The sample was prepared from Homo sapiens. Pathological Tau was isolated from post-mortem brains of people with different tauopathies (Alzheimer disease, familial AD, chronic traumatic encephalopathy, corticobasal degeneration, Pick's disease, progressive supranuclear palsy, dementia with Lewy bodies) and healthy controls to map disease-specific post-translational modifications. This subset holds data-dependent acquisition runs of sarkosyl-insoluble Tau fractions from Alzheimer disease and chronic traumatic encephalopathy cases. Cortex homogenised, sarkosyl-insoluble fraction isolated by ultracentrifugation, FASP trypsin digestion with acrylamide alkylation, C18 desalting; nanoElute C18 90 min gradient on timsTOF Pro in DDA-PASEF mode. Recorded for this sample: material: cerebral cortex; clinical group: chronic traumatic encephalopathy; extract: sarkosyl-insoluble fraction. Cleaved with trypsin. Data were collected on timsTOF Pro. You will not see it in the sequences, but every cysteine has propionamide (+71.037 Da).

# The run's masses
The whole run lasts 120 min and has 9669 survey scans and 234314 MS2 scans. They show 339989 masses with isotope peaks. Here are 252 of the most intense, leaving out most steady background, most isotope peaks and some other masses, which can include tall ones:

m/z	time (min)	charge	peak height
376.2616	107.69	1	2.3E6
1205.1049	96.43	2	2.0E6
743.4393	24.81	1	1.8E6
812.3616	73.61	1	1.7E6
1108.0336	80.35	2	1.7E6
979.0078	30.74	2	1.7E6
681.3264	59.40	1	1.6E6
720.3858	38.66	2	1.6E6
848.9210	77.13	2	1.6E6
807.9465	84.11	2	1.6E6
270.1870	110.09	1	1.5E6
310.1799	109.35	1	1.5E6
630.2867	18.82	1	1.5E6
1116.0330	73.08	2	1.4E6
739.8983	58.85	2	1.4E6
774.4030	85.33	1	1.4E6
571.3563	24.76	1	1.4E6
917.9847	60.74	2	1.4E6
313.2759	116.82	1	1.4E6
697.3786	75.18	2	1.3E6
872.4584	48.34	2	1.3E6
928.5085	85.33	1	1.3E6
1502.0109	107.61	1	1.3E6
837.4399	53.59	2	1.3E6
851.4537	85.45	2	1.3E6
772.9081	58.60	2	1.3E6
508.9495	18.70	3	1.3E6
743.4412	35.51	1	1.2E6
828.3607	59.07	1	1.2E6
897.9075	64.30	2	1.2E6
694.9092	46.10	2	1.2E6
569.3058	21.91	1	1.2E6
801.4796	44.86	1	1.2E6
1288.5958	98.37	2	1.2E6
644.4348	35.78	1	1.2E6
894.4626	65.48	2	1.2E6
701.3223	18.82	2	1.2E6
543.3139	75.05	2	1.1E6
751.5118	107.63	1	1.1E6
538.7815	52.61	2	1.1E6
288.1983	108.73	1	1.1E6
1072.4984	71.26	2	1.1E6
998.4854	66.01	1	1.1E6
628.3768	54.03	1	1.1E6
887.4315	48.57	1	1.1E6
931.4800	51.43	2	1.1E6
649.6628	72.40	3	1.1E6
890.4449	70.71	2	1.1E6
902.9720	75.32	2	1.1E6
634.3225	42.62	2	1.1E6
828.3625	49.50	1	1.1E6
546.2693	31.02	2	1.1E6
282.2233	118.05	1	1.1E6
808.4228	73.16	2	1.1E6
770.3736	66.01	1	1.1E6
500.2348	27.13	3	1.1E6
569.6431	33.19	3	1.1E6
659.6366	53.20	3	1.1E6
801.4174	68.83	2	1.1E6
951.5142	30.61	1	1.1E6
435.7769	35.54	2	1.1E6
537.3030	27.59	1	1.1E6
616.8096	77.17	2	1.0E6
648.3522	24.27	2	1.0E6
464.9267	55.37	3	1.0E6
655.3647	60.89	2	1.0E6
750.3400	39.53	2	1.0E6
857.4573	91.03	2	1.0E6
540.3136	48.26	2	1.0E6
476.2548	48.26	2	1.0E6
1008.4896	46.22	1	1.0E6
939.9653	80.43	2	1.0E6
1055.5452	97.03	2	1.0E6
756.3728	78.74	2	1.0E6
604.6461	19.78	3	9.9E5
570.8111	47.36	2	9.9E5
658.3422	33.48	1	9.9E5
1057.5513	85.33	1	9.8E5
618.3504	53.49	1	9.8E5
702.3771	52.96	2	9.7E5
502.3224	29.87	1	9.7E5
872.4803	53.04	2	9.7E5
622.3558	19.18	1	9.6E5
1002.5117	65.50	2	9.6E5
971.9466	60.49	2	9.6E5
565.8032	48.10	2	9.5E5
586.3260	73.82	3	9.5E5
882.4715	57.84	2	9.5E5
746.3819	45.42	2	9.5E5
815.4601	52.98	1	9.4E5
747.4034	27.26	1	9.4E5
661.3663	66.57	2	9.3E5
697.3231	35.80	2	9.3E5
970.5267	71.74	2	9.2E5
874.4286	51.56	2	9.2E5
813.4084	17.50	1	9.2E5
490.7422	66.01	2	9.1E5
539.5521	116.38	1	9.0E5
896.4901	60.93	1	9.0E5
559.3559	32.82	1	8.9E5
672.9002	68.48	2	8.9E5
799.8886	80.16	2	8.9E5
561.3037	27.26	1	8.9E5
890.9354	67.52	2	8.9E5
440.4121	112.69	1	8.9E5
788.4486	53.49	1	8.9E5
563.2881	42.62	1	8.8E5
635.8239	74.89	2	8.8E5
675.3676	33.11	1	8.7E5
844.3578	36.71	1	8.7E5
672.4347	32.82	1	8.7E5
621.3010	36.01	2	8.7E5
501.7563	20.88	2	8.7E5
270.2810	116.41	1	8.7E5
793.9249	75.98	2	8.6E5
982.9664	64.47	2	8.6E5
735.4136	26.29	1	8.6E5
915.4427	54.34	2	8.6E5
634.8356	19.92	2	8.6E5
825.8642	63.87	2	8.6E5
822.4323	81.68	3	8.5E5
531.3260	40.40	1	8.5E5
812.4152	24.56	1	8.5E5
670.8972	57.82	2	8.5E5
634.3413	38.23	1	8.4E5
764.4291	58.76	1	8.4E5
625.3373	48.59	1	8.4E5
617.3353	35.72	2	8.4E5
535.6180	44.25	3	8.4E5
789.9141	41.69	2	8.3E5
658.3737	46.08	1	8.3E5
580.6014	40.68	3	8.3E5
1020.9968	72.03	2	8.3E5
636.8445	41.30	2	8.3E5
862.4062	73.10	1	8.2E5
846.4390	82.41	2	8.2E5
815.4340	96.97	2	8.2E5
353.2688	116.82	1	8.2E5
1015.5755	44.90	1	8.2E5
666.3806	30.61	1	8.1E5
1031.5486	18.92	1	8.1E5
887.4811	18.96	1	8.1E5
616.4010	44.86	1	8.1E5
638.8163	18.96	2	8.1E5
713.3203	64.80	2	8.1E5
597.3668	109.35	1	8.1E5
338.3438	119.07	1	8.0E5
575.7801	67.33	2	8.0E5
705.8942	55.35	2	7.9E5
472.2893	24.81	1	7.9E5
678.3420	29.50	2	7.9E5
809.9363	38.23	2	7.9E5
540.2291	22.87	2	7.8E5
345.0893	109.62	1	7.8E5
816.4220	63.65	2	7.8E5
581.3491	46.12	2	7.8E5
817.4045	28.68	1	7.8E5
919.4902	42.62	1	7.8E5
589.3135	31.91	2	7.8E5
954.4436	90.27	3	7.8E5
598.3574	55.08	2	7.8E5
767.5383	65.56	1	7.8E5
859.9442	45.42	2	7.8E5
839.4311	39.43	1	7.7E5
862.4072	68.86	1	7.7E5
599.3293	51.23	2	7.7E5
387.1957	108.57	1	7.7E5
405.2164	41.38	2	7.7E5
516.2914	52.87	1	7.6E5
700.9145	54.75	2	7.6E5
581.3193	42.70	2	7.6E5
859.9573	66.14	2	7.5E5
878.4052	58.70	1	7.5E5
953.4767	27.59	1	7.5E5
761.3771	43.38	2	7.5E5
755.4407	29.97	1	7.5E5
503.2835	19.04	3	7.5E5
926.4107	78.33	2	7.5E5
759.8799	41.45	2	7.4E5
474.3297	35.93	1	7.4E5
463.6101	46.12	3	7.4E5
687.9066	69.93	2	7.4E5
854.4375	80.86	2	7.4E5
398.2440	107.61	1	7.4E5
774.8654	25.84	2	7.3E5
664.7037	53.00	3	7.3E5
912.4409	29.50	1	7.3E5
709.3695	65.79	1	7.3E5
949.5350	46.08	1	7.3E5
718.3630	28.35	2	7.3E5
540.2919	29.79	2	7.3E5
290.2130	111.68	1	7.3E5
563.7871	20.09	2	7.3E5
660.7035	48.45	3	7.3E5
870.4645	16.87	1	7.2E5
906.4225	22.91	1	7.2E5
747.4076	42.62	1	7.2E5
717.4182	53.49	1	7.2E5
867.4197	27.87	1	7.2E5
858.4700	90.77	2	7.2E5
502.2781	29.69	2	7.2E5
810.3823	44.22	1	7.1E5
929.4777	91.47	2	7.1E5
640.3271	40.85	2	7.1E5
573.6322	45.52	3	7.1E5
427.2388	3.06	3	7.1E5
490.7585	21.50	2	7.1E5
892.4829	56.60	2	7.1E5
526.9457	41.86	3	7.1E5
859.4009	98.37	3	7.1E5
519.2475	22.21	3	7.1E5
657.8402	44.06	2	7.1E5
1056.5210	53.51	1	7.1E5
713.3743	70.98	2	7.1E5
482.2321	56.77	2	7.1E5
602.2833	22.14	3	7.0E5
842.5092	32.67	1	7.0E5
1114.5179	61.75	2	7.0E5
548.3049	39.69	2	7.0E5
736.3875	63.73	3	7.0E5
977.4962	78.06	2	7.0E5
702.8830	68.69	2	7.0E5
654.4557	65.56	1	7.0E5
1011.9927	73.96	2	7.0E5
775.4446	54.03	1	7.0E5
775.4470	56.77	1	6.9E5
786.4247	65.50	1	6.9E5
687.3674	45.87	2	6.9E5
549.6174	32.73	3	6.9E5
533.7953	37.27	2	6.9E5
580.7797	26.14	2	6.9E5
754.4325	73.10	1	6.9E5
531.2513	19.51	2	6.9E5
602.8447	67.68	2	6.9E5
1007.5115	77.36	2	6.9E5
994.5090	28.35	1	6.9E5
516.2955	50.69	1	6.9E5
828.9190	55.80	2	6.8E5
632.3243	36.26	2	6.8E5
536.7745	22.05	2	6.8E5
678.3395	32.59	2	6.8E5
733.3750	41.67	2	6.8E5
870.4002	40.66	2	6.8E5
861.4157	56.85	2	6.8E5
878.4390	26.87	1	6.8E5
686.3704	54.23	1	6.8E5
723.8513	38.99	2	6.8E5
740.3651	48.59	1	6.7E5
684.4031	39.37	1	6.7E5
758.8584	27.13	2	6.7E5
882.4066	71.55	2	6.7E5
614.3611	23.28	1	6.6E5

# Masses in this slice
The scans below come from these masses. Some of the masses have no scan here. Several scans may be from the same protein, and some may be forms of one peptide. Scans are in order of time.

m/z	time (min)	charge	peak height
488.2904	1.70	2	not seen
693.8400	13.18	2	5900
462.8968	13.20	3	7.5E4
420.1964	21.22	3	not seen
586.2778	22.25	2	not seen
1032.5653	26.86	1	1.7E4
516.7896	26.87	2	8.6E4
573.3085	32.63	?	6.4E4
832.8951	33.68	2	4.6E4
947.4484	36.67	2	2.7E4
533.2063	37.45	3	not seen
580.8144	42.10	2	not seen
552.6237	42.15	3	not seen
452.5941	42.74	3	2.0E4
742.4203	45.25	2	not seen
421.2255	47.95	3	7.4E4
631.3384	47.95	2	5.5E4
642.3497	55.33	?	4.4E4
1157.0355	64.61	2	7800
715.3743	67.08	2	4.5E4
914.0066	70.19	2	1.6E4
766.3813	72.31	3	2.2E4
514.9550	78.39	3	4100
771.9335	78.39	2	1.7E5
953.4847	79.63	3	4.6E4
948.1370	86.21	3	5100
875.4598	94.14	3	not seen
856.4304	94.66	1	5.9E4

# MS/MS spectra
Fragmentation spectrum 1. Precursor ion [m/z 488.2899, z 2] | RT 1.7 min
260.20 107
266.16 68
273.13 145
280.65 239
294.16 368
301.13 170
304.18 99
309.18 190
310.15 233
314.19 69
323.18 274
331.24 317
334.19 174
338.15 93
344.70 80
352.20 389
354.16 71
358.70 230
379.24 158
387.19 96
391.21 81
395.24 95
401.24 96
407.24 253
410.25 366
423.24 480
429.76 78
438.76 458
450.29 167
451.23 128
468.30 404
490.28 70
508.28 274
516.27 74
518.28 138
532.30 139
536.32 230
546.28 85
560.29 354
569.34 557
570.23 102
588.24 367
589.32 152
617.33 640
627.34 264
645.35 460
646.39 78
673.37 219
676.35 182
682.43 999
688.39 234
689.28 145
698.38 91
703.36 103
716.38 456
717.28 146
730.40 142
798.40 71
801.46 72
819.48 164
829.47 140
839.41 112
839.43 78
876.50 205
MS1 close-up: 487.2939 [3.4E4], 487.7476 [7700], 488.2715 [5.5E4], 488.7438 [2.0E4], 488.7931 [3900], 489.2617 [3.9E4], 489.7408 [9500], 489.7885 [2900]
Annotation:
- y2 +LK, 260.20
- y3 +A, 331.24
- y4 +H, 468.30
- y5 +T, 569.34
- y6 +L, 682.43
- y7 +H, 819.48
- y7²⁺, 410.25
- y8 +G, 876.50
- y8²⁺, 438.76
- b3 +VGH, 294.16
- b4 +L, 407.24
- b5 +T, 508.28
- b6 +H, 645.35
- b6²⁺, 323.18
- b7 +A, 716.38
- b7²⁺, 358.70
- b8 +L, 829.47
- y4-H2O, 450.29
- y7-H2O, 801.46
- y7-H2O²⁺, 401.24
- y8-H2O²⁺, 429.76
- b5-H2O, 490.28
- b6-H2O, 627.34
- b7-H2O, 698.38
- a3, 266.16
- a4, 379.24
- a7, 688.39
- int. THA, 310.15
- int. HLT-H2O, 334.19
- int. HLT, 352.20
- int. LTHA, 423.24
Candidate peptides:
#1 VGHLTHALK: 99%
Protein: Acetyl-CoA acetyltransferase, mitochondrial (ACAT1, P24752)

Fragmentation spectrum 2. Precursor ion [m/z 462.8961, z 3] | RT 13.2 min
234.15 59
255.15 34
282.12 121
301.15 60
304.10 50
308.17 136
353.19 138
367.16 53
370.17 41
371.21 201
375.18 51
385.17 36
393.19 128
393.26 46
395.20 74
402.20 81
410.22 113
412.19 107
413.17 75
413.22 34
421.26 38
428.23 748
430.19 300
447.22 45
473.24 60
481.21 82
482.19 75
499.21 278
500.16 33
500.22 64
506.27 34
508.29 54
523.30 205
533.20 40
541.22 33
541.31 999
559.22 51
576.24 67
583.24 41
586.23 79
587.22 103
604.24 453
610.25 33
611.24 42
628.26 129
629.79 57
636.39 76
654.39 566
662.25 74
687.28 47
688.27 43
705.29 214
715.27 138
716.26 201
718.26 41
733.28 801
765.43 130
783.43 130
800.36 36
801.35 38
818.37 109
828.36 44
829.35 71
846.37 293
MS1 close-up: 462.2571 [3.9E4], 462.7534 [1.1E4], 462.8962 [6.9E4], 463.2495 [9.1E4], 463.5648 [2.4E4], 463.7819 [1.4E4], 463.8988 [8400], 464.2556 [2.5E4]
Annotation:
- y2 +SK, 234.15
- y3 +H, 371.21
- y4 +G, 428.23
- y5 +L, 541.31
- y6 +L, 654.39
- y7 +E, 783.43
- y11²⁺, 629.79
- b3 +KGD, 301.15
- b4 +E, 430.19
- b5 +C, 604.24
- b6 +E, 733.28
- b7 +L, 846.37
- y3-H2O, 353.19
- y4-H2O, 410.22
- y5-H2O, 523.30
- y6-H2O, 636.39
- y7-H2O, 765.43
- b4-H2O, 412.19
- b4-NH3, 413.17
- b5-H2O, 586.23
- b5-NH3, 587.22
- b6-H2O, 715.27
- b6-NH3, 716.26
- b7-H2O, 828.36
- b7-NH3, 829.35
- b9-NH3²⁺, 500.22
- a4, 402.20
- a5, 576.24
- a6, 705.29
- a7, 818.37
- int. GHS, 282.12
- int. EC, 304.10
- int. LGH, 308.17
- int. LGHS, 395.20
- int. LLGH, 421.26
Candidate peptides:
#1 KGDECELLGHSK: 99%
Protein: Elongation factor Tu, mitochondrial (TUFM, P49411)

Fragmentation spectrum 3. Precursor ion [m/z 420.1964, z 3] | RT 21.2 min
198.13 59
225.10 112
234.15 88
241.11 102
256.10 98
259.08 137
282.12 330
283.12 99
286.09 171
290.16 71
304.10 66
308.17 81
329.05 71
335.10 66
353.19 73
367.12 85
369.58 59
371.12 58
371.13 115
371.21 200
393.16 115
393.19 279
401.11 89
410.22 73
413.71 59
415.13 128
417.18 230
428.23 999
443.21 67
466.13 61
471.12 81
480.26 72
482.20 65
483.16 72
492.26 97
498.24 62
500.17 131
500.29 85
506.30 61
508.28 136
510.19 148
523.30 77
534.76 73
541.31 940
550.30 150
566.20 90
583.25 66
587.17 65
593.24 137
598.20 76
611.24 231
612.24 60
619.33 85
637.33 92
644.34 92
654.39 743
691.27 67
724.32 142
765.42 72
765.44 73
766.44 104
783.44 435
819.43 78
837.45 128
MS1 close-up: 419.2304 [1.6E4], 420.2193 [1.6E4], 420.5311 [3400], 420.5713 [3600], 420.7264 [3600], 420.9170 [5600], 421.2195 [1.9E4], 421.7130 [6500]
Against scan 2, the neutral mass is about 128.10 Da lighter. Shared peaks include scan 2's y2, y3, y4, y5, y6 and y7.
Annotation:
- y2 +SK, 234.15
- y3 +H, 371.21
- y4 +G, 428.23
- y5 +L, 541.31
- y6 +L, 654.39
- y7 +E, 783.44
- y3-H2O, 353.19
- y4-H2O, 410.22
- y5-H2O, 523.30
- y7-H2O, 765.42
- y9-H2O²⁺, 534.76
- b5-H2O, 587.17
- int. HS, 225.10
- int. GHS, 282.12
- int. LGH, 308.17
- int. CEL, 417.18
Candidate peptides:
#1 GDECELLGHSK: 99%
Protein: Elongation factor Tu, mitochondrial (TUFM, P49411)

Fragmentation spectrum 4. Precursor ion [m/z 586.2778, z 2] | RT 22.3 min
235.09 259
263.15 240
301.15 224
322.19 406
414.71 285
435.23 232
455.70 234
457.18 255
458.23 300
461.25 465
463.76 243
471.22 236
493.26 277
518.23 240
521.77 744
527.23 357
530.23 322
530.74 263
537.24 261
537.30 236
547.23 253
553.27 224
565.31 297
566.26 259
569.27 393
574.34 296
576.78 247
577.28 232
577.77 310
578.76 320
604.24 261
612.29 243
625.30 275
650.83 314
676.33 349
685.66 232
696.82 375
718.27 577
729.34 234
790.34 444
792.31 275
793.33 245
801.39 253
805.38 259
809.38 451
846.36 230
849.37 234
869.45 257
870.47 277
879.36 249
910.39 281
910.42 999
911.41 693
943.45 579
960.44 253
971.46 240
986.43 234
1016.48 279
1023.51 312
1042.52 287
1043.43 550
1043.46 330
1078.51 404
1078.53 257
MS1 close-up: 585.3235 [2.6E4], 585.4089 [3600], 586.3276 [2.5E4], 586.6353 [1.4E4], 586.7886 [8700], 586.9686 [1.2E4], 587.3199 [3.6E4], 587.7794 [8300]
Against scan 2, this peptide measures about 215.13 Da lighter. The peaks in common include scan 2's b3, b5 and b7.
Annotation:
- y8, 986.43
- y9 +G, 1043.43
- b3 +KGD, 301.15
- b5 +EC, 604.24
- b7 +EL, 846.36
- b9 +LG, 1016.48
- b8-H2O²⁺, 471.22
- precursor-H2O²⁺, 577.28
- precursor-NH3²⁺, 577.77
Candidate peptides:
#1 KGDECELLGH: 75%
#2 other: 25%
Protein: Elongation factor Tu, mitochondrial (TUFM, P49411), if the peptide is right

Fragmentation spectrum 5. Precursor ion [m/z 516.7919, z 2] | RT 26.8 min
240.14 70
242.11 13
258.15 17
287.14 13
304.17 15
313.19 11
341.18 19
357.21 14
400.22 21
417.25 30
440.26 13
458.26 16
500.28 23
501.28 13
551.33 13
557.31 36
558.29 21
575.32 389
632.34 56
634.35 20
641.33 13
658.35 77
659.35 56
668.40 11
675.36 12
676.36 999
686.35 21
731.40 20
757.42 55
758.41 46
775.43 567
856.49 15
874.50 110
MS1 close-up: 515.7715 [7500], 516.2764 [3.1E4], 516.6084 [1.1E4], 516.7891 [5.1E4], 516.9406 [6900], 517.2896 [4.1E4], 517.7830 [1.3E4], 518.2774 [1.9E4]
Annotation:
- y2 +ER, 304.17
- y3 +L, 417.25
- y5 +GT, 575.32
- y6 +T, 676.36
- y7 +V, 775.43
- y8 +V, 874.50
- b3 +GTV, 258.15
- b4 +V, 357.21
- b5 +T, 458.26
- y2-NH3, 287.14
- y3-NH3, 400.22
- y4-H2O, 500.28
- y5-H2O, 557.31
- y5-NH3, 558.29
- y6-H2O, 658.35
- y6-NH3, 659.35
- y7-H2O, 757.42
- y7-NH3, 758.41
- y8-H2O, 856.49
- b3-H2O, 240.14
- b5-H2O, 440.26
Candidate peptides:
#1 GTVVTGTLER: 95%
Protein: Elongation factor Tu, mitochondrial (TUFM, P49411)

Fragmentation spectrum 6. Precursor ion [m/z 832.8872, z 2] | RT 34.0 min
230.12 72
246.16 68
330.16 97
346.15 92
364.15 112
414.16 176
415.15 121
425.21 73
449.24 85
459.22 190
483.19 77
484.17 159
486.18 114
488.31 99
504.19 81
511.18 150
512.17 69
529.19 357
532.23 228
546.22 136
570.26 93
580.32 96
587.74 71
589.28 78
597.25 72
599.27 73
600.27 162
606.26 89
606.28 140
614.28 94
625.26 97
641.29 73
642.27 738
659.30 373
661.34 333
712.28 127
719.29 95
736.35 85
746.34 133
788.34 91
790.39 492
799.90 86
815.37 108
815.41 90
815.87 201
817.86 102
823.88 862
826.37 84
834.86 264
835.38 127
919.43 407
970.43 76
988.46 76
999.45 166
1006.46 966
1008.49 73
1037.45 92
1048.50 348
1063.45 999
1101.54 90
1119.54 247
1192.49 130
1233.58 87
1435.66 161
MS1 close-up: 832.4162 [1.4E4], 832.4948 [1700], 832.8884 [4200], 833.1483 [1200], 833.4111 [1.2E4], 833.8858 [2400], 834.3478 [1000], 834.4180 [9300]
Annotation:
- y5, 661.34
- y6 +E, 790.39
- y7 +E, 919.43
- y8 +S, 1006.46
- y9 +L, 1119.54
- y10 +N, 1233.58
- y12 +SD, 1435.66
- b2 +QT, 230.12
- b5 +SDN, 546.22
- b6 +L, 659.30
- b7 +S, 746.34
- y8-H2O, 988.46
- y9-H2O, 1101.54
- b4-H2O, 414.16
- b4-NH3, 415.15
- b5-NH3, 529.19
- b6-H2O, 641.29
- b6-NH3, 642.27
- precursor-H2O²⁺, 823.88
- int. LSE, 330.16
Candidate peptides:
#1 QTSDNLSEECQLAR: 99%
Protein: Aftiphilin (AFTPH, Q6ULP2)

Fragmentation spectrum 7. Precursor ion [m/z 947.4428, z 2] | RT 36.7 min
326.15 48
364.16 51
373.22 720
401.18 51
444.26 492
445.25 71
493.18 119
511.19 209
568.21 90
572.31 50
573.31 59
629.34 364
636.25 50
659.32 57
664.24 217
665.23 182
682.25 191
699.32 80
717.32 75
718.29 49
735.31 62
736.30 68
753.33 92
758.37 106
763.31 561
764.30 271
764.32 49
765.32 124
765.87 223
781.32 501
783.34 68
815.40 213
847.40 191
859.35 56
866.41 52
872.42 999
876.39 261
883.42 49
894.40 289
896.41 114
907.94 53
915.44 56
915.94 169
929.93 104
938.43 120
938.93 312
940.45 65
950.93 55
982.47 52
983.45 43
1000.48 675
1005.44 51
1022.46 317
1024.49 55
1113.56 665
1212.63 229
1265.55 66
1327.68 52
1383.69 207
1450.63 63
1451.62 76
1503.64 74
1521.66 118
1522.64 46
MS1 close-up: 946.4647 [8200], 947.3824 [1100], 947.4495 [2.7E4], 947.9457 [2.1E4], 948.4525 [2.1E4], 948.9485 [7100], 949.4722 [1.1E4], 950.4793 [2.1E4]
Annotation:
- y3 +PTR, 373.22
- y4 +A, 444.26
- y5 +Q, 572.31
- y6 +G, 629.34
- y7 +E, 758.37
- y8 +G, 815.40
- y9 +G, 872.42
- y10 +Q, 1000.48
- y11 +L, 1113.56
- y12 +V, 1212.63
- y14 +GN, 1383.69
- y15²⁺ +M(ox), 765.87
- y16²⁺ +Y, 847.40
- b3 +EAY, 364.16
- b4 +M(ox), 511.19
- b5 +G, 568.21
- b6 +N, 682.25
- b7 +V, 781.32
- b8 +L, 894.40
- b9 +Q, 1022.46
- b12 +GGE, 1265.55
- b14 +GQ, 1450.63
- b15 +A, 1521.66
- y10-H2O, 982.47
- y10-NH3, 983.45
- b4-H2O, 493.18
- b6-H2O, 664.24
- b6-NH3, 665.23
- b7-CH4SO, 717.32
- b7-H2O, 763.31
- b7-NH3, 764.30
- b8-H2O, 876.39
- b9-NH3, 1005.44
- b15-H2O, 1503.64
- a7, 753.33
- a8, 866.41
- precursor-CH4SO²⁺, 915.44
- precursor-H2O²⁺, 938.43
- precursor-NH3²⁺, 938.93
- b14 isotope, 1451.62
Candidate peptides:
#1 EAYM(ox)GNVLQGGEGQAPTR: 99%
Protein: Acetyl-CoA acetyltransferase, mitochondrial (ACAT1, P24752)

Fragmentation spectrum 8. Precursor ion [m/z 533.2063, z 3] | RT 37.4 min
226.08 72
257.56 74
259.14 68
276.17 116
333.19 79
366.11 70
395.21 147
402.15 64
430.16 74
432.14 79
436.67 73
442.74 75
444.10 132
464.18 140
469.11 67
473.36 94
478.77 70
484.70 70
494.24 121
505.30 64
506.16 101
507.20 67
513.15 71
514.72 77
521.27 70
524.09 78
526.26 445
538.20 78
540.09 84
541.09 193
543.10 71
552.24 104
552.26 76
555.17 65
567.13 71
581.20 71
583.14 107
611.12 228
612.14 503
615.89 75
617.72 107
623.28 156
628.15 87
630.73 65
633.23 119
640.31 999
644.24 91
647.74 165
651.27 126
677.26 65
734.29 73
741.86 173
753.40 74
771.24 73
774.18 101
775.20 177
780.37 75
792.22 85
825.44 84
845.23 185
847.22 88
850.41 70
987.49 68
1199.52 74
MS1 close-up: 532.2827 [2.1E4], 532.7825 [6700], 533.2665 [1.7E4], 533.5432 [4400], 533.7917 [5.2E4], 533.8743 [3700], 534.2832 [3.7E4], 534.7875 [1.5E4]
Annotation:
- y2 +TR, 276.17
- y4 +SY, 526.26
- y5 +N, 640.31
- y6 +I, 753.40
- y8 +YA, 987.49
- y8²⁺, 494.24
- b4, 540.09
- b5 +A, 611.12
- b6 +Y, 774.18
- b7 +A, 845.23
- y2-NH3, 259.14
- y5-NH3, 623.28
Candidate peptides:
#1 NEQDAYAINSYTR and an iron(III) ion in place of three protons (+52.911 Da), position not fixed by the fragments: 90%
Protein: Acetyl-CoA acetyltransferase, mitochondrial (ACAT1, P24752)

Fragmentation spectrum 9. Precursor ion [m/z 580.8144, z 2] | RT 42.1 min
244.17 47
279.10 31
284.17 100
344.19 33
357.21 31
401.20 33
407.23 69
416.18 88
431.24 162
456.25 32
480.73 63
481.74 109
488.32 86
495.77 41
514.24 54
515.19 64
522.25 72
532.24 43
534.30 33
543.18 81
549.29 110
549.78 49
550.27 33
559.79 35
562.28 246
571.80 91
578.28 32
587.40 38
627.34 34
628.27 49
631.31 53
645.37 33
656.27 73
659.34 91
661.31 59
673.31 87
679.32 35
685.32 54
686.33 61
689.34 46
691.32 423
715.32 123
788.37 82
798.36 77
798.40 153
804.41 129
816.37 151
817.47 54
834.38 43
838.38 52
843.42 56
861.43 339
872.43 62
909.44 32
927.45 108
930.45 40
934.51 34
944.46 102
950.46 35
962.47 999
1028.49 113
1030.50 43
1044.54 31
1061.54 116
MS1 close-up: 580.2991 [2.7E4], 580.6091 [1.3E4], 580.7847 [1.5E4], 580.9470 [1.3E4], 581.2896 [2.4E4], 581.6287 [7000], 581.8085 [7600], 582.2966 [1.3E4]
Annotation:
- y2 +HK, 284.17
- y3 +F, 431.24
- y4 +M, 562.28
- y5 +E, 691.32
- y6 +I, 804.41
- y7 +G, 861.43
- y8 +T, 962.47
- y8²⁺, 481.74
- y9 +V, 1061.54
- b4, 357.21
- y5-H2O, 673.31
- y7-H2O, 843.42
- y8-H2O, 944.46
- precursor-H2O²⁺, 571.80
- int. TGIE, 401.20
Candidate peptides:
#1 VVTGIEMFHK: 99%
Protein: Elongation factor Tu, mitochondrial (TUFM, P49411)

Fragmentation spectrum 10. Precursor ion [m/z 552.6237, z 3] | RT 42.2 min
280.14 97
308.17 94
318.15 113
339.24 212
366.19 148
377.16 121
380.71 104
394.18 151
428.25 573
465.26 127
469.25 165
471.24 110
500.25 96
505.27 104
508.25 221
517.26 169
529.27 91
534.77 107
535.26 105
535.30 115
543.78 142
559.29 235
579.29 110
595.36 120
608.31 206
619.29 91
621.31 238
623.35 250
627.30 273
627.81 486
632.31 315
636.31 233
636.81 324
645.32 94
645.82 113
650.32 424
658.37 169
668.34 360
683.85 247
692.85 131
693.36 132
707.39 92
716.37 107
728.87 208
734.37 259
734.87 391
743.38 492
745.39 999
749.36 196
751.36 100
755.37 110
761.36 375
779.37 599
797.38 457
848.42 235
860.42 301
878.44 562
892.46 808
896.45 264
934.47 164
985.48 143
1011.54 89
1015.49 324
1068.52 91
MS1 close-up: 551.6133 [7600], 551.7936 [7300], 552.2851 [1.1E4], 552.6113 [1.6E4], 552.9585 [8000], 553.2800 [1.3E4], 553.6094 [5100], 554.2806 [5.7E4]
Annotation: none made
Candidate peptides: none found

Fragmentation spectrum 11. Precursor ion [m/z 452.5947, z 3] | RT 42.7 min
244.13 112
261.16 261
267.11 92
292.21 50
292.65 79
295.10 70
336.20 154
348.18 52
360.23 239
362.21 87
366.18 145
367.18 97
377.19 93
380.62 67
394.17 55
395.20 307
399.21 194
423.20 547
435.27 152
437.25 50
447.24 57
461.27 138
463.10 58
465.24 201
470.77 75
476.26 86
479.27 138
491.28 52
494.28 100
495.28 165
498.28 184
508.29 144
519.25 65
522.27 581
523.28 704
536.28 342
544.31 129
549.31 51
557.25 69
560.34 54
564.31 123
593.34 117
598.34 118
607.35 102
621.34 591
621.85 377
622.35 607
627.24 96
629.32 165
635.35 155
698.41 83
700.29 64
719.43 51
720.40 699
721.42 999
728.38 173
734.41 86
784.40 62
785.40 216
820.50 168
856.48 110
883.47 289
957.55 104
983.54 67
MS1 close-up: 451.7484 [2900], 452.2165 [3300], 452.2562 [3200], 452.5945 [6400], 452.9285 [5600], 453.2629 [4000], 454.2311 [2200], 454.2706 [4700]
Annotation:
- y2 +NK, 261.16
- y3 +V, 360.23
- y4 +Y, 523.28
- y5 +V, 622.35
- y6 +V, 721.42
- y7 +V, 820.50
- y8 +H, 957.55
- y8²⁺, 479.27
- y10²⁺ +VE, 593.34
- y11²⁺ +G, 621.85
- b5, 536.28
- b6 +V, 635.35
- b7 +V, 734.41
- y2-NH3, 244.13
- y8-NH3²⁺, 470.77
- a5, 508.29
- a6, 607.35
- int. HVV, 336.20
- int. GVEH, 423.20
- int. HVVV, 435.27
- int. VVVY, 461.27
- int. VEHV, 465.24
Candidate peptides:
#1 IGVEHVVVYVNK: 99%
Protein: Elongation factor Tu, mitochondrial (TUFM, P49411)

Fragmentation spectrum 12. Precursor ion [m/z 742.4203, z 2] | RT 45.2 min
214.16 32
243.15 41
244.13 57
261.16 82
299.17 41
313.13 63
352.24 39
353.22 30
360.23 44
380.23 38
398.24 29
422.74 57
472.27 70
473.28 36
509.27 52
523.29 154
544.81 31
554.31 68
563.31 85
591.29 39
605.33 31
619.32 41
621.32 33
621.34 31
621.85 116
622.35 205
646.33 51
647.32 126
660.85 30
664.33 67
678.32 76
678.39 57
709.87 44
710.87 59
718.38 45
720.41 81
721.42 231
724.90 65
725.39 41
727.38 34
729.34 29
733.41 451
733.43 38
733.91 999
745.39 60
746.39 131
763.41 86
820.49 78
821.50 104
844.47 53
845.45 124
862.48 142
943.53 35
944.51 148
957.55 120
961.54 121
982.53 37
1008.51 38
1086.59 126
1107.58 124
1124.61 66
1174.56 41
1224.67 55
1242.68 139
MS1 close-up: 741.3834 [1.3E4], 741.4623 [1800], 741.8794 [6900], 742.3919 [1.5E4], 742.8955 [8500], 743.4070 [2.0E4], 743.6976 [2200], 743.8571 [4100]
Against scan 11, this peptide measures about 128.06 Da heavier. The peaks in common include scan 11's y2, y3, y4, y5, y6, y7, y8 and y11²⁺. Shifted by that mass: that scan's b5 to 664.33 (b6 here), b6 to 763.41 (b7 here), b7 to 862.48 (b8 here).
Annotation:
- y2 +NK, 261.16
- y3 +V, 360.23
- y4 +Y, 523.29
- y5 +V, 622.35
- y6 +V, 721.42
- y7 +V, 820.49
- y8 +H, 957.55
- y9 +E, 1086.59
- y11 +GV, 1242.68
- y11²⁺, 621.85
- y12²⁺ +I, 678.39
- b3 +QIG, 299.17
- b4 +V, 398.24
- b6 +EH, 664.33
- b7 +V, 763.41
- b8 +V, 862.48
- b9 +V, 961.54
- b10 +Y, 1124.61
- y2-H2O, 243.15
- y2-NH3, 244.13
- y5-NH3, 605.33
- y11-H2O, 1224.67
- b4-H2O, 380.23
- b5-H2O, 509.27
- b6-H2O, 646.33
- b6-NH3, 647.32
- b7-H2O, 745.39
- b7-NH3, 746.39
- b8-H2O, 844.47
- b8-NH3, 845.45
- b8-H2O²⁺, 422.74
- b9-H2O, 943.53
- b9-NH3, 944.51
- b9-H2O²⁺, 472.27
- b10-NH3, 1107.58
- b12-NH3²⁺, 660.85
- precursor-H2O²⁺, 733.41
- precursor-NH3²⁺, 733.91
Candidate peptides:
#1 QIGVEHVVVYVNK: 99%
Protein: Elongation factor Tu, mitochondrial (TUFM, P49411)

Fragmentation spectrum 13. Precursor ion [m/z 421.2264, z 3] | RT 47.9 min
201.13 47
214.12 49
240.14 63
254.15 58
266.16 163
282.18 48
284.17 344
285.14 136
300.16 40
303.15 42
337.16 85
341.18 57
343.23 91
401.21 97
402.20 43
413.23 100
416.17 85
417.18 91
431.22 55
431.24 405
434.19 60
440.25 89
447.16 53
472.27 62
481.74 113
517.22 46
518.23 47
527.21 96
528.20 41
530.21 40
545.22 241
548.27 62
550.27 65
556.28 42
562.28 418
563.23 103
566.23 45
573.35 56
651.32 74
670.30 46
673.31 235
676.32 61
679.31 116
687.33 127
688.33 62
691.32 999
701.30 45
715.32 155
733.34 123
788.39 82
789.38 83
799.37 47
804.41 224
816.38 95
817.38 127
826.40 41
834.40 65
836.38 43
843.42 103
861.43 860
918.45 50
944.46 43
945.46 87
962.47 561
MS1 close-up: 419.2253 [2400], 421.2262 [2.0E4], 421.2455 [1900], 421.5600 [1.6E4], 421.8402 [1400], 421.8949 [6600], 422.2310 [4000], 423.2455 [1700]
Relative to scan 9, the neutral mass is about 101.04 Da heavier. Recurring here: that scan's y2, y3, y4, y5, y6, y7, y8 and y8²⁺.
Annotation:
- y2 +HK, 284.17
- y3 +F, 431.24
- y4 +M, 562.28
- y5 +E, 691.32
- y6 +I, 804.41
- y7 +G, 861.43
- y7²⁺, 431.22
- y8 +T, 962.47
- y8²⁺, 481.74
- b2 +TV, 201.13
- y2-H2O, 266.16
- y3-H2O, 413.23
- y5-H2O, 673.31
- y5-H2O²⁺, 337.16
- y7-H2O, 843.42
- y8-H2O, 944.46
- y8-NH3, 945.46
- b3-H2O, 282.18
- b5-H2O, 440.25
- int. FH, 285.14
- int. MFH, 416.17
- int. EMFH, 545.22
Candidate peptides:
#1 TVVTGIEMFHK: 99%
Protein: Elongation factor Tu, mitochondrial (TUFM, P49411)

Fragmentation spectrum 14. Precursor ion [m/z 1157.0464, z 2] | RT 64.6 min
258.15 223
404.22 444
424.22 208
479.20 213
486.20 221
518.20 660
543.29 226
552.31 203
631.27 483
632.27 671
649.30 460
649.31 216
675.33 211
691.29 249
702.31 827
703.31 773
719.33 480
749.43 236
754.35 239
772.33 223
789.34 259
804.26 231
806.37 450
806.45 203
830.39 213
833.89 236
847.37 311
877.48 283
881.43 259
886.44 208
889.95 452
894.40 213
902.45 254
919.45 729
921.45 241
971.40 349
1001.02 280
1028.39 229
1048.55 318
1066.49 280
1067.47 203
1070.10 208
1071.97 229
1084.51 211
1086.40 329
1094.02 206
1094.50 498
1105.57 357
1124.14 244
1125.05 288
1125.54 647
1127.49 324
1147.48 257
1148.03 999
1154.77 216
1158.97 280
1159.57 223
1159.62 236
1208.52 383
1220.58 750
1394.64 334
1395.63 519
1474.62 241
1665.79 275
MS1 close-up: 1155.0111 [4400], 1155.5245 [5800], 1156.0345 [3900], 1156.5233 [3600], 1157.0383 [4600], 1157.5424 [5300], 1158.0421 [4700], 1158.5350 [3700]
Annotation:
- y7, 806.45
- y8 +A, 877.48
- y11 +GGG, 1048.55
- y12 +G, 1105.57
- y13 +N(deam), 1220.58
- y14 +C, 1394.64
- y17 +ASI, 1665.79
- y18²⁺ +L, 889.95
- b7, 719.33
- b8 +S, 806.37
- b9 +I, 919.45
- b11 +CN(deam), 1208.52
- y2-NH3, 258.15
- y18-NH3²⁺, 881.43
- y22-NH3²⁺, 1084.51
- b5-NH3, 518.20
- b6-NH3, 631.27
- b7-NH3, 702.31
- b8-NH3, 789.34
- precursor-CH4SO²⁺, 1125.05
- precursor-H2O²⁺, 1148.03
- precursor-CH4SO²⁺ isotope, 1125.54
Candidate peptides:
#1 QGEYGLASICN(deam)GGGGASAM(ox)LIQK: 90%
Protein: Acetyl-CoA acetyltransferase, mitochondrial (ACAT1, P24752)

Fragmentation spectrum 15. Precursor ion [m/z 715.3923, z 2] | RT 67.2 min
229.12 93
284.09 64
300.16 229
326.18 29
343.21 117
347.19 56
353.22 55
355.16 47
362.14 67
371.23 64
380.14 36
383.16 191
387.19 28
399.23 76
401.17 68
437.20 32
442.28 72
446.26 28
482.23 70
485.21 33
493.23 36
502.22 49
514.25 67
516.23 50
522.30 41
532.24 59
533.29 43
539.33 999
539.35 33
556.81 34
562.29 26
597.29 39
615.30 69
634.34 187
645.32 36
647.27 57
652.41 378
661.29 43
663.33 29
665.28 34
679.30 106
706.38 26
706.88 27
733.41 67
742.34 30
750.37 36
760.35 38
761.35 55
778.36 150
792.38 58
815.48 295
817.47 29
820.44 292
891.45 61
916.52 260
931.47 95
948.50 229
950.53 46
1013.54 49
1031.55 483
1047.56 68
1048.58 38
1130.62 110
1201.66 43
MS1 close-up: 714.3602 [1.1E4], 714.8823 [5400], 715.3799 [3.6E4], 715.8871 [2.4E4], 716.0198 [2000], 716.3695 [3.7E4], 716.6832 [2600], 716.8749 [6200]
Annotation:
- y3 +PAR, 343.21
- y4 +V, 442.28
- y5 +P, 539.33
- y6 +I, 652.41
- y7 +Y, 815.48
- y8 +T, 916.52
- y9 +D, 1031.55
- y10 +V, 1130.62
- y11 +A, 1201.66
- b2 +LD, 229.12
- b3 +A, 300.16
- b4 +V, 399.23
- b5 +D, 514.25
- b6 +T, 615.30
- b7 +Y, 778.36
- b8 +I, 891.45
- y3-NH3, 326.18
- y5-NH3, 522.30
- y9-H2O, 1013.54
- y10-H2O²⁺, 556.81
- b6-H2O, 597.29
- b7-H2O, 760.35
- a4, 371.23
- a7, 750.37
- precursor-H2O²⁺, 706.38
- precursor-NH3²⁺, 706.88
- int. DTY-H2O, 362.14
- int. DTY, 380.14
- int. AVDT, 387.19
- int. DAVD, 401.17
- int. DTYI, 493.23
Candidate peptides:
#1 LDAVDTYIPVPAR: 99%
Protein: Elongation factor Tu, mitochondrial (TUFM, P49411)

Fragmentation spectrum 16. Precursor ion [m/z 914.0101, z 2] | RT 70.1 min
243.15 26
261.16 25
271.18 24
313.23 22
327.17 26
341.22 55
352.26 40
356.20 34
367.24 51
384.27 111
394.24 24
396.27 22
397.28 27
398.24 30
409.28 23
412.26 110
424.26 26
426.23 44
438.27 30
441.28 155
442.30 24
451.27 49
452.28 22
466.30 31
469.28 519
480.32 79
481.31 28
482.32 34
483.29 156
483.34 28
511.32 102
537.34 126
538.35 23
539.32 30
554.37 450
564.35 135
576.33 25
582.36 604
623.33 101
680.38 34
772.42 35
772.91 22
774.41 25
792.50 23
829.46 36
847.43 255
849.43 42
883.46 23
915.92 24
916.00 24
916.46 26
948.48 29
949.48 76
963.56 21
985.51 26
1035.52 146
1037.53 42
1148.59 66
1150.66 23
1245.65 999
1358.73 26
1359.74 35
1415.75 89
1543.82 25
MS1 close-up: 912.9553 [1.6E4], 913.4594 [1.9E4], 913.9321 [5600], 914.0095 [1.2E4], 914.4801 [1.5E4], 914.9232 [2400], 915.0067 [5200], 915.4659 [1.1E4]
Annotation:
- y2 +NK, 261.16
- y5 +TTI, 576.33
- y7 +PC, 847.43
- y8 +T, 948.48
- y9 +S, 1035.52
- y10 +I, 1148.59
- y11 +P, 1245.65
- y11²⁺, 623.33
- y12 +L, 1358.73
- y13 +G, 1415.75
- y15 +GA, 1543.82
- y15²⁺, 772.42
- b4, 341.22
- b5 +A, 412.26
- b6 +G, 469.28
- b7 +L, 582.36
- b9 +PI, 792.50
- b5-H2O, 394.24
- b6-H2O, 451.27
- b7-H2O, 564.35
- a4, 313.23
- a6, 441.28
- a7, 554.37
- y12 isotope, 1359.74
Candidate peptides:
#1 AVLGAGLPISTPCTTINK: 99%
Protein: Acetyl-CoA acetyltransferase, mitochondrial (ACAT1, P24752)

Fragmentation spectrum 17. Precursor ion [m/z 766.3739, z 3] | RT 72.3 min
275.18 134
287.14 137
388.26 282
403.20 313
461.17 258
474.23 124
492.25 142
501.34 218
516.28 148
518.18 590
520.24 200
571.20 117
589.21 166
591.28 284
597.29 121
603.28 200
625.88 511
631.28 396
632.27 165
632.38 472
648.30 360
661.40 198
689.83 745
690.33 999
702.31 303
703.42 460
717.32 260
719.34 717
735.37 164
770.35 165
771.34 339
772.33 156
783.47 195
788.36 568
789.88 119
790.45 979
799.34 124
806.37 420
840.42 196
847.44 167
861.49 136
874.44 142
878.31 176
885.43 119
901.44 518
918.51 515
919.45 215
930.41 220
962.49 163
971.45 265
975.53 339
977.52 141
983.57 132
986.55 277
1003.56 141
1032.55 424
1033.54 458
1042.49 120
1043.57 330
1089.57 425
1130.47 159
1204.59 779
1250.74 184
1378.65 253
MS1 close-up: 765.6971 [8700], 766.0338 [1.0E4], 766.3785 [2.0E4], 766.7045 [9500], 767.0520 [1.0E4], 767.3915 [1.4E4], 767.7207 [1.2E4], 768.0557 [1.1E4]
Against scan 14, this peptide measures about 15.98 Da lighter. The peaks in common include scan 14's b7, b8 and b9. Moved by the same mass: that scan's y7 to 790.45, y8 to 861.49, y11 to 1032.55, y12 to 1089.57, y13 to 1204.59.
Annotation:
- y2 +QK, 275.18
- y3 +I, 388.26
- y4 +L, 501.34
- y5 +M, 632.38
- y6 +A, 703.42
- y7 +S, 790.45
- y8 +A, 861.49
- y9 +G, 918.51
- y10 +G, 975.53
- y11 +G, 1032.55
- y12 +G, 1089.57
- y13 +N(deam), 1204.59
- y14 +C, 1378.65
- y14²⁺, 689.83
- y16²⁺ +SI, 789.88
- b6, 648.30
- b7 +A, 719.34
- b8 +S, 806.37
- b9 +I, 919.45
- b4-NH3, 461.17
- b5-NH3, 518.18
- b6-NH3, 631.28
- b7-NH3, 702.31
- b8-H2O, 788.36
- b9-H2O, 901.44
- a3, 287.14
- int. SAML, 403.20
- y14²⁺ isotope, 690.33
- y11 isotope, 1033.54
Candidate peptides:
#1 QGEYGLASICN(deam)GGGGASAMLIQK: 99%
Protein: Acetyl-CoA acetyltransferase, mitochondrial (ACAT1, P24752)

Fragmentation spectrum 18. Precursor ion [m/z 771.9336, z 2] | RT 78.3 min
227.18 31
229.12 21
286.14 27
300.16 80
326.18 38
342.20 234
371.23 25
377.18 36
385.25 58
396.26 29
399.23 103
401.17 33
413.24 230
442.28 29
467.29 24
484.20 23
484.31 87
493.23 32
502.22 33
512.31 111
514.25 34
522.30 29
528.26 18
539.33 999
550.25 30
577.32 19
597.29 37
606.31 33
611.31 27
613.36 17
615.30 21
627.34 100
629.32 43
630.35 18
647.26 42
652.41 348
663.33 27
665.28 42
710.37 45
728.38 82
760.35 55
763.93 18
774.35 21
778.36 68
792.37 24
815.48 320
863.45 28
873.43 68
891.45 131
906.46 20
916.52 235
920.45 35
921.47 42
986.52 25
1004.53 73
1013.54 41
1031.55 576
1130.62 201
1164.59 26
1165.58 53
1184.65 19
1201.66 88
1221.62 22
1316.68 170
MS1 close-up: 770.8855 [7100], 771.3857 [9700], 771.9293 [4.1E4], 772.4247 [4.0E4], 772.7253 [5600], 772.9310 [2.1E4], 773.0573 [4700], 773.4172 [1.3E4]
Compared with scan 15, this peptide measures about 113.08 Da heavier. The peaks in common include scan 15's y4, y5, y6, y7, y8, y9, y10 and y11. Moved by the same mass: scan 15's b2 to 342.20 (b3 here), b3 to 413.24 (b4 here), b4 to 512.31 (b5 here), b5 to 627.34 (b6 here), b6 to 728.38 (b7 here).
Annotation:
- y4, 442.28
- y5 +P, 539.33
- y6 +I, 652.41
- y7 +Y, 815.48
- y8 +T, 916.52
- y9 +D, 1031.55
- y10 +V, 1130.62
- y11 +A, 1201.66
- y12 +D, 1316.68
- b2 +LL, 227.18
- b3 +D, 342.20
- b4 +A, 413.24
- b5 +V, 512.31
- b6 +D, 627.34
- b7 +T, 728.38
- b8 +Y, 891.45
- b9 +I, 1004.53
- y3-NH3, 326.18
- y5-NH3, 522.30
- y9-H2O, 1013.54
- y11-NH3, 1184.65
- b7-H2O, 710.37
- b8-H2O, 873.43
- b9-H2O, 986.52
- a4, 385.25
- a5, 484.31
- a8, 863.45
- int. LD, 229.12
- int. DAV, 286.14
- int. LDA, 300.16
- int. LDAV, 399.23
- int. DAVD, 401.17
- int. DTYI, 493.23
Candidate peptides:
#1 LLDAVDTYIPVPAR: 99%
Protein: Elongation factor Tu, mitochondrial (TUFM, P49411)
Probably co-isolated: NYVMIDDISELTK/2 at m/z 770.88, with b3 377.18, y5 577.32, y8 920.45, y10 1164.59

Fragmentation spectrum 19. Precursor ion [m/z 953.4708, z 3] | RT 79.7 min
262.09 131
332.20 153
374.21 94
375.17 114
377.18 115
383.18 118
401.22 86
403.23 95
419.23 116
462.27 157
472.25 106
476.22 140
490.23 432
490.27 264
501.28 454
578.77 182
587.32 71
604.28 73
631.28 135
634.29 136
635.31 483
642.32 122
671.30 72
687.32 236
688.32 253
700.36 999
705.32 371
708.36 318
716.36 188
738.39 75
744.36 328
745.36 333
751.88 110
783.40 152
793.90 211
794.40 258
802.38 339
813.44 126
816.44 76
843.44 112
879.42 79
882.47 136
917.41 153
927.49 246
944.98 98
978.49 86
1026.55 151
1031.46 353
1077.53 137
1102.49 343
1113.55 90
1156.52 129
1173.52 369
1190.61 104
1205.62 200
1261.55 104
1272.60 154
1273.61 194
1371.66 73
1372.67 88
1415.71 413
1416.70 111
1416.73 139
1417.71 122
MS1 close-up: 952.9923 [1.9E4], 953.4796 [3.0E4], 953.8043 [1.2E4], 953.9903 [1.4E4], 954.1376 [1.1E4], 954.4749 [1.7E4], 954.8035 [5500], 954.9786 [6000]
Annotation:
- y4, 501.28
- y6 +PM(ox), 745.36
- y8 +DG, 917.41
- y9 +N, 1031.46
- y10 +A, 1102.49
- y11 +A, 1173.52
- y12 +V, 1272.60
- y13 +V, 1371.66
- y20²⁺, 1077.53
- y26²⁺, 1372.67
- b2 +NM(ox), 262.09
- b3 +I, 375.17
- b4 +T, 476.22
- b6 +GT, 634.29
- b7 +A, 705.32
- b8 +P, 802.38
- b12, 1261.55
- y5-NH3, 631.28
- b7-H2O, 687.32
- y12 isotope, 1273.61
Candidate peptides:
#1 NM(ox)ITGTAPLDGCILVVAANDGPM(ox)PQTR: 99%
Protein: Elongation factor Tu, mitochondrial (TUFM, P49411)

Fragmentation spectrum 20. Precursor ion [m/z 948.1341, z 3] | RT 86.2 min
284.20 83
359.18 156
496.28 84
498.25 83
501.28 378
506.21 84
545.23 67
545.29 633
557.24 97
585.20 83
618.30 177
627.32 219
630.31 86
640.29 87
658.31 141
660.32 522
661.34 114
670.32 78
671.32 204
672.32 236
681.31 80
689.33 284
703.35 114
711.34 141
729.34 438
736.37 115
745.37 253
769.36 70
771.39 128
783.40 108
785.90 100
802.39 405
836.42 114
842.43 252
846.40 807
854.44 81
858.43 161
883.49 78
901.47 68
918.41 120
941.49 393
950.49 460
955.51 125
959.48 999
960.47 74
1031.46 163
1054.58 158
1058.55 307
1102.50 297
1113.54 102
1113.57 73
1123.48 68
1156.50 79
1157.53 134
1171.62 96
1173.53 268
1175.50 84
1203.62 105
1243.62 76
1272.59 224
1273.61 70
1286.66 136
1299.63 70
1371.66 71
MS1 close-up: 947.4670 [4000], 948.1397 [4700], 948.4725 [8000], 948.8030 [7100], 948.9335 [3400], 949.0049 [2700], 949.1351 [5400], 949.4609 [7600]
Relative to scan 19, the neutral mass is about 16.01 Da lighter. Shared peaks include that scan's y4, y6, y9, y10, y11, y12 and y13.
Annotation:
- y4, 501.28
- y6 +PM(ox), 745.37
- y7 +G, 802.39
- y9 +ND, 1031.46
- y10 +A, 1102.50
- y11 +A, 1173.53
- y12 +V, 1272.59
- y13 +V, 1371.66
- b3 +NMI, 359.18
- b6 +TGT, 618.30
- b7 +A, 689.33
- y5-H2O, 630.31
- y11-NH3, 1156.50
- b7-H2O, 671.32
- b8-NH3, 769.36
- a7, 661.34
- int. PLDGC, 557.24
- int. PLDGCI, 670.32
Candidate peptides:
#1 NMITGTAPLDGCILVVAANDGPM(ox)PQTR: 90%
Protein: Elongation factor Tu, mitochondrial (TUFM, P49411)

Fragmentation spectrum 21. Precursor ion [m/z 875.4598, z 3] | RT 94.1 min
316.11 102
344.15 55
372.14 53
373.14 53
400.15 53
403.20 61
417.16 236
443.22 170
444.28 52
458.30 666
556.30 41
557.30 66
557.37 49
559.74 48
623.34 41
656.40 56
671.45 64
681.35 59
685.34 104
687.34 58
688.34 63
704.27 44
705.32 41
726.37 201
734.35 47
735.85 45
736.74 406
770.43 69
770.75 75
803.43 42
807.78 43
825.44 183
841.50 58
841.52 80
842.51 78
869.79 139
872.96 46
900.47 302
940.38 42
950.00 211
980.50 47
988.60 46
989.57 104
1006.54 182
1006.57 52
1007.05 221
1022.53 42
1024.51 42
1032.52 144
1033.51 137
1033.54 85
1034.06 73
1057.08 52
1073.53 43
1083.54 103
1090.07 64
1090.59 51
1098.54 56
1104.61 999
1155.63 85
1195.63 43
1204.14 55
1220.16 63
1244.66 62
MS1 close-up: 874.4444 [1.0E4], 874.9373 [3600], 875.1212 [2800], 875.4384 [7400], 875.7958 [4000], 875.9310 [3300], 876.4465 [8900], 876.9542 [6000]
Annotation:
- y6, 656.40
- y10²⁺, 557.30
- y17²⁺, 900.47
- y18²⁺ +V, 950.00
- y19²⁺ +I, 1006.54
- y21²⁺ +PV, 1104.61
- b3 +GEE, 316.11
- b4 +T, 417.16
- b7 +PVI, 726.37
- b8 +V, 825.44
- b20²⁺, 1033.51
- b11-H2O, 1022.53
- b20-H2O²⁺, 1024.51
- precursor-NH3³⁺, 869.79
Candidate peptides:
#1 GEETPVIVGSALCALEGRDPELGLK: 90%
Protein: Elongation factor Tu, mitochondrial (TUFM, P49411)

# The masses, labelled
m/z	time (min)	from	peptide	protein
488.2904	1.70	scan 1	VGHLTHALK	ACAT1
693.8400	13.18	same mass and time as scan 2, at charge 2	KGDECELLGHSK	TUFM
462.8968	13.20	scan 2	KGDECELLGHSK	TUFM
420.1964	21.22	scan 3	GDECELLGHSK	TUFM
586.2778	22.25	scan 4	KGDECELLGH (uncertain)	TUFM, if the peptide is right
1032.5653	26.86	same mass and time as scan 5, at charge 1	GTVVTGTLER	TUFM
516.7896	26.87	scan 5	GTVVTGTLER	TUFM
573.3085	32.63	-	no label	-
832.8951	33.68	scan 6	QTSDNLSEECQLAR	AFTPH
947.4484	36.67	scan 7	EAYM(ox)GNVLQGGEGQAPTR	ACAT1
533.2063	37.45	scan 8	NEQDAYAINSYTR with an iron(III) ion in place of three protons (+52.911 Da) (unlocalised)	ACAT1
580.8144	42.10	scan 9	VVTGIEMFHK	TUFM
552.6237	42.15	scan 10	no label	-
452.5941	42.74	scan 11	IGVEHVVVYVNK	TUFM
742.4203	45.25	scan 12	QIGVEHVVVYVNK	TUFM
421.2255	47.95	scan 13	TVVTGIEMFHK	TUFM
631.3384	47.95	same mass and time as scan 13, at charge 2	TVVTGIEMFHK	TUFM
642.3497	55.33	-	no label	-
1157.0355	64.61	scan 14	QGEYGLASICN(deam)GGGGASAM(ox)LIQK	ACAT1
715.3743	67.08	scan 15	LDAVDTYIPVPAR	TUFM
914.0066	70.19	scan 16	AVLGAGLPISTPCTTINK	ACAT1
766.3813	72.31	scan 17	QGEYGLASICN(deam)GGGGASAMLIQK	ACAT1
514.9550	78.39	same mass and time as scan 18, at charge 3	LLDAVDTYIPVPAR	TUFM
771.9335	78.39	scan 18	LLDAVDTYIPVPAR	TUFM
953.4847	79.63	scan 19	NM(ox)ITGTAPLDGCILVVAANDGPM(ox)PQTR	TUFM
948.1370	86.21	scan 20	NMITGTAPLDGCILVVAANDGPM(ox)PQTR	TUFM
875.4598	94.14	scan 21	GEETPVIVGSALCALEGRDPELGLK	TUFM
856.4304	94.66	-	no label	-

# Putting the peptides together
- Scans 1, 7, 8, 14, 16 and 17: 5 peptides of Acetyl-CoA acetyltransferase, mitochondrial (ACAT1, P24752). These scans cover residues 88-105, 107-124, 209-221 and 395-426 of its 427 residues.
- Scans 2, 3, 5, 9, 11, 12, 13, 15, 18, 19, 20 and 21: 11 peptides of Elongation factor Tu, mitochondrial (TUFM, P49411). These scans cover residues 139-165, 173-185, 213-237, 242-255, 275-284, 289-300 and 304-314 of its 455 residues. Scan 4 may belong here too.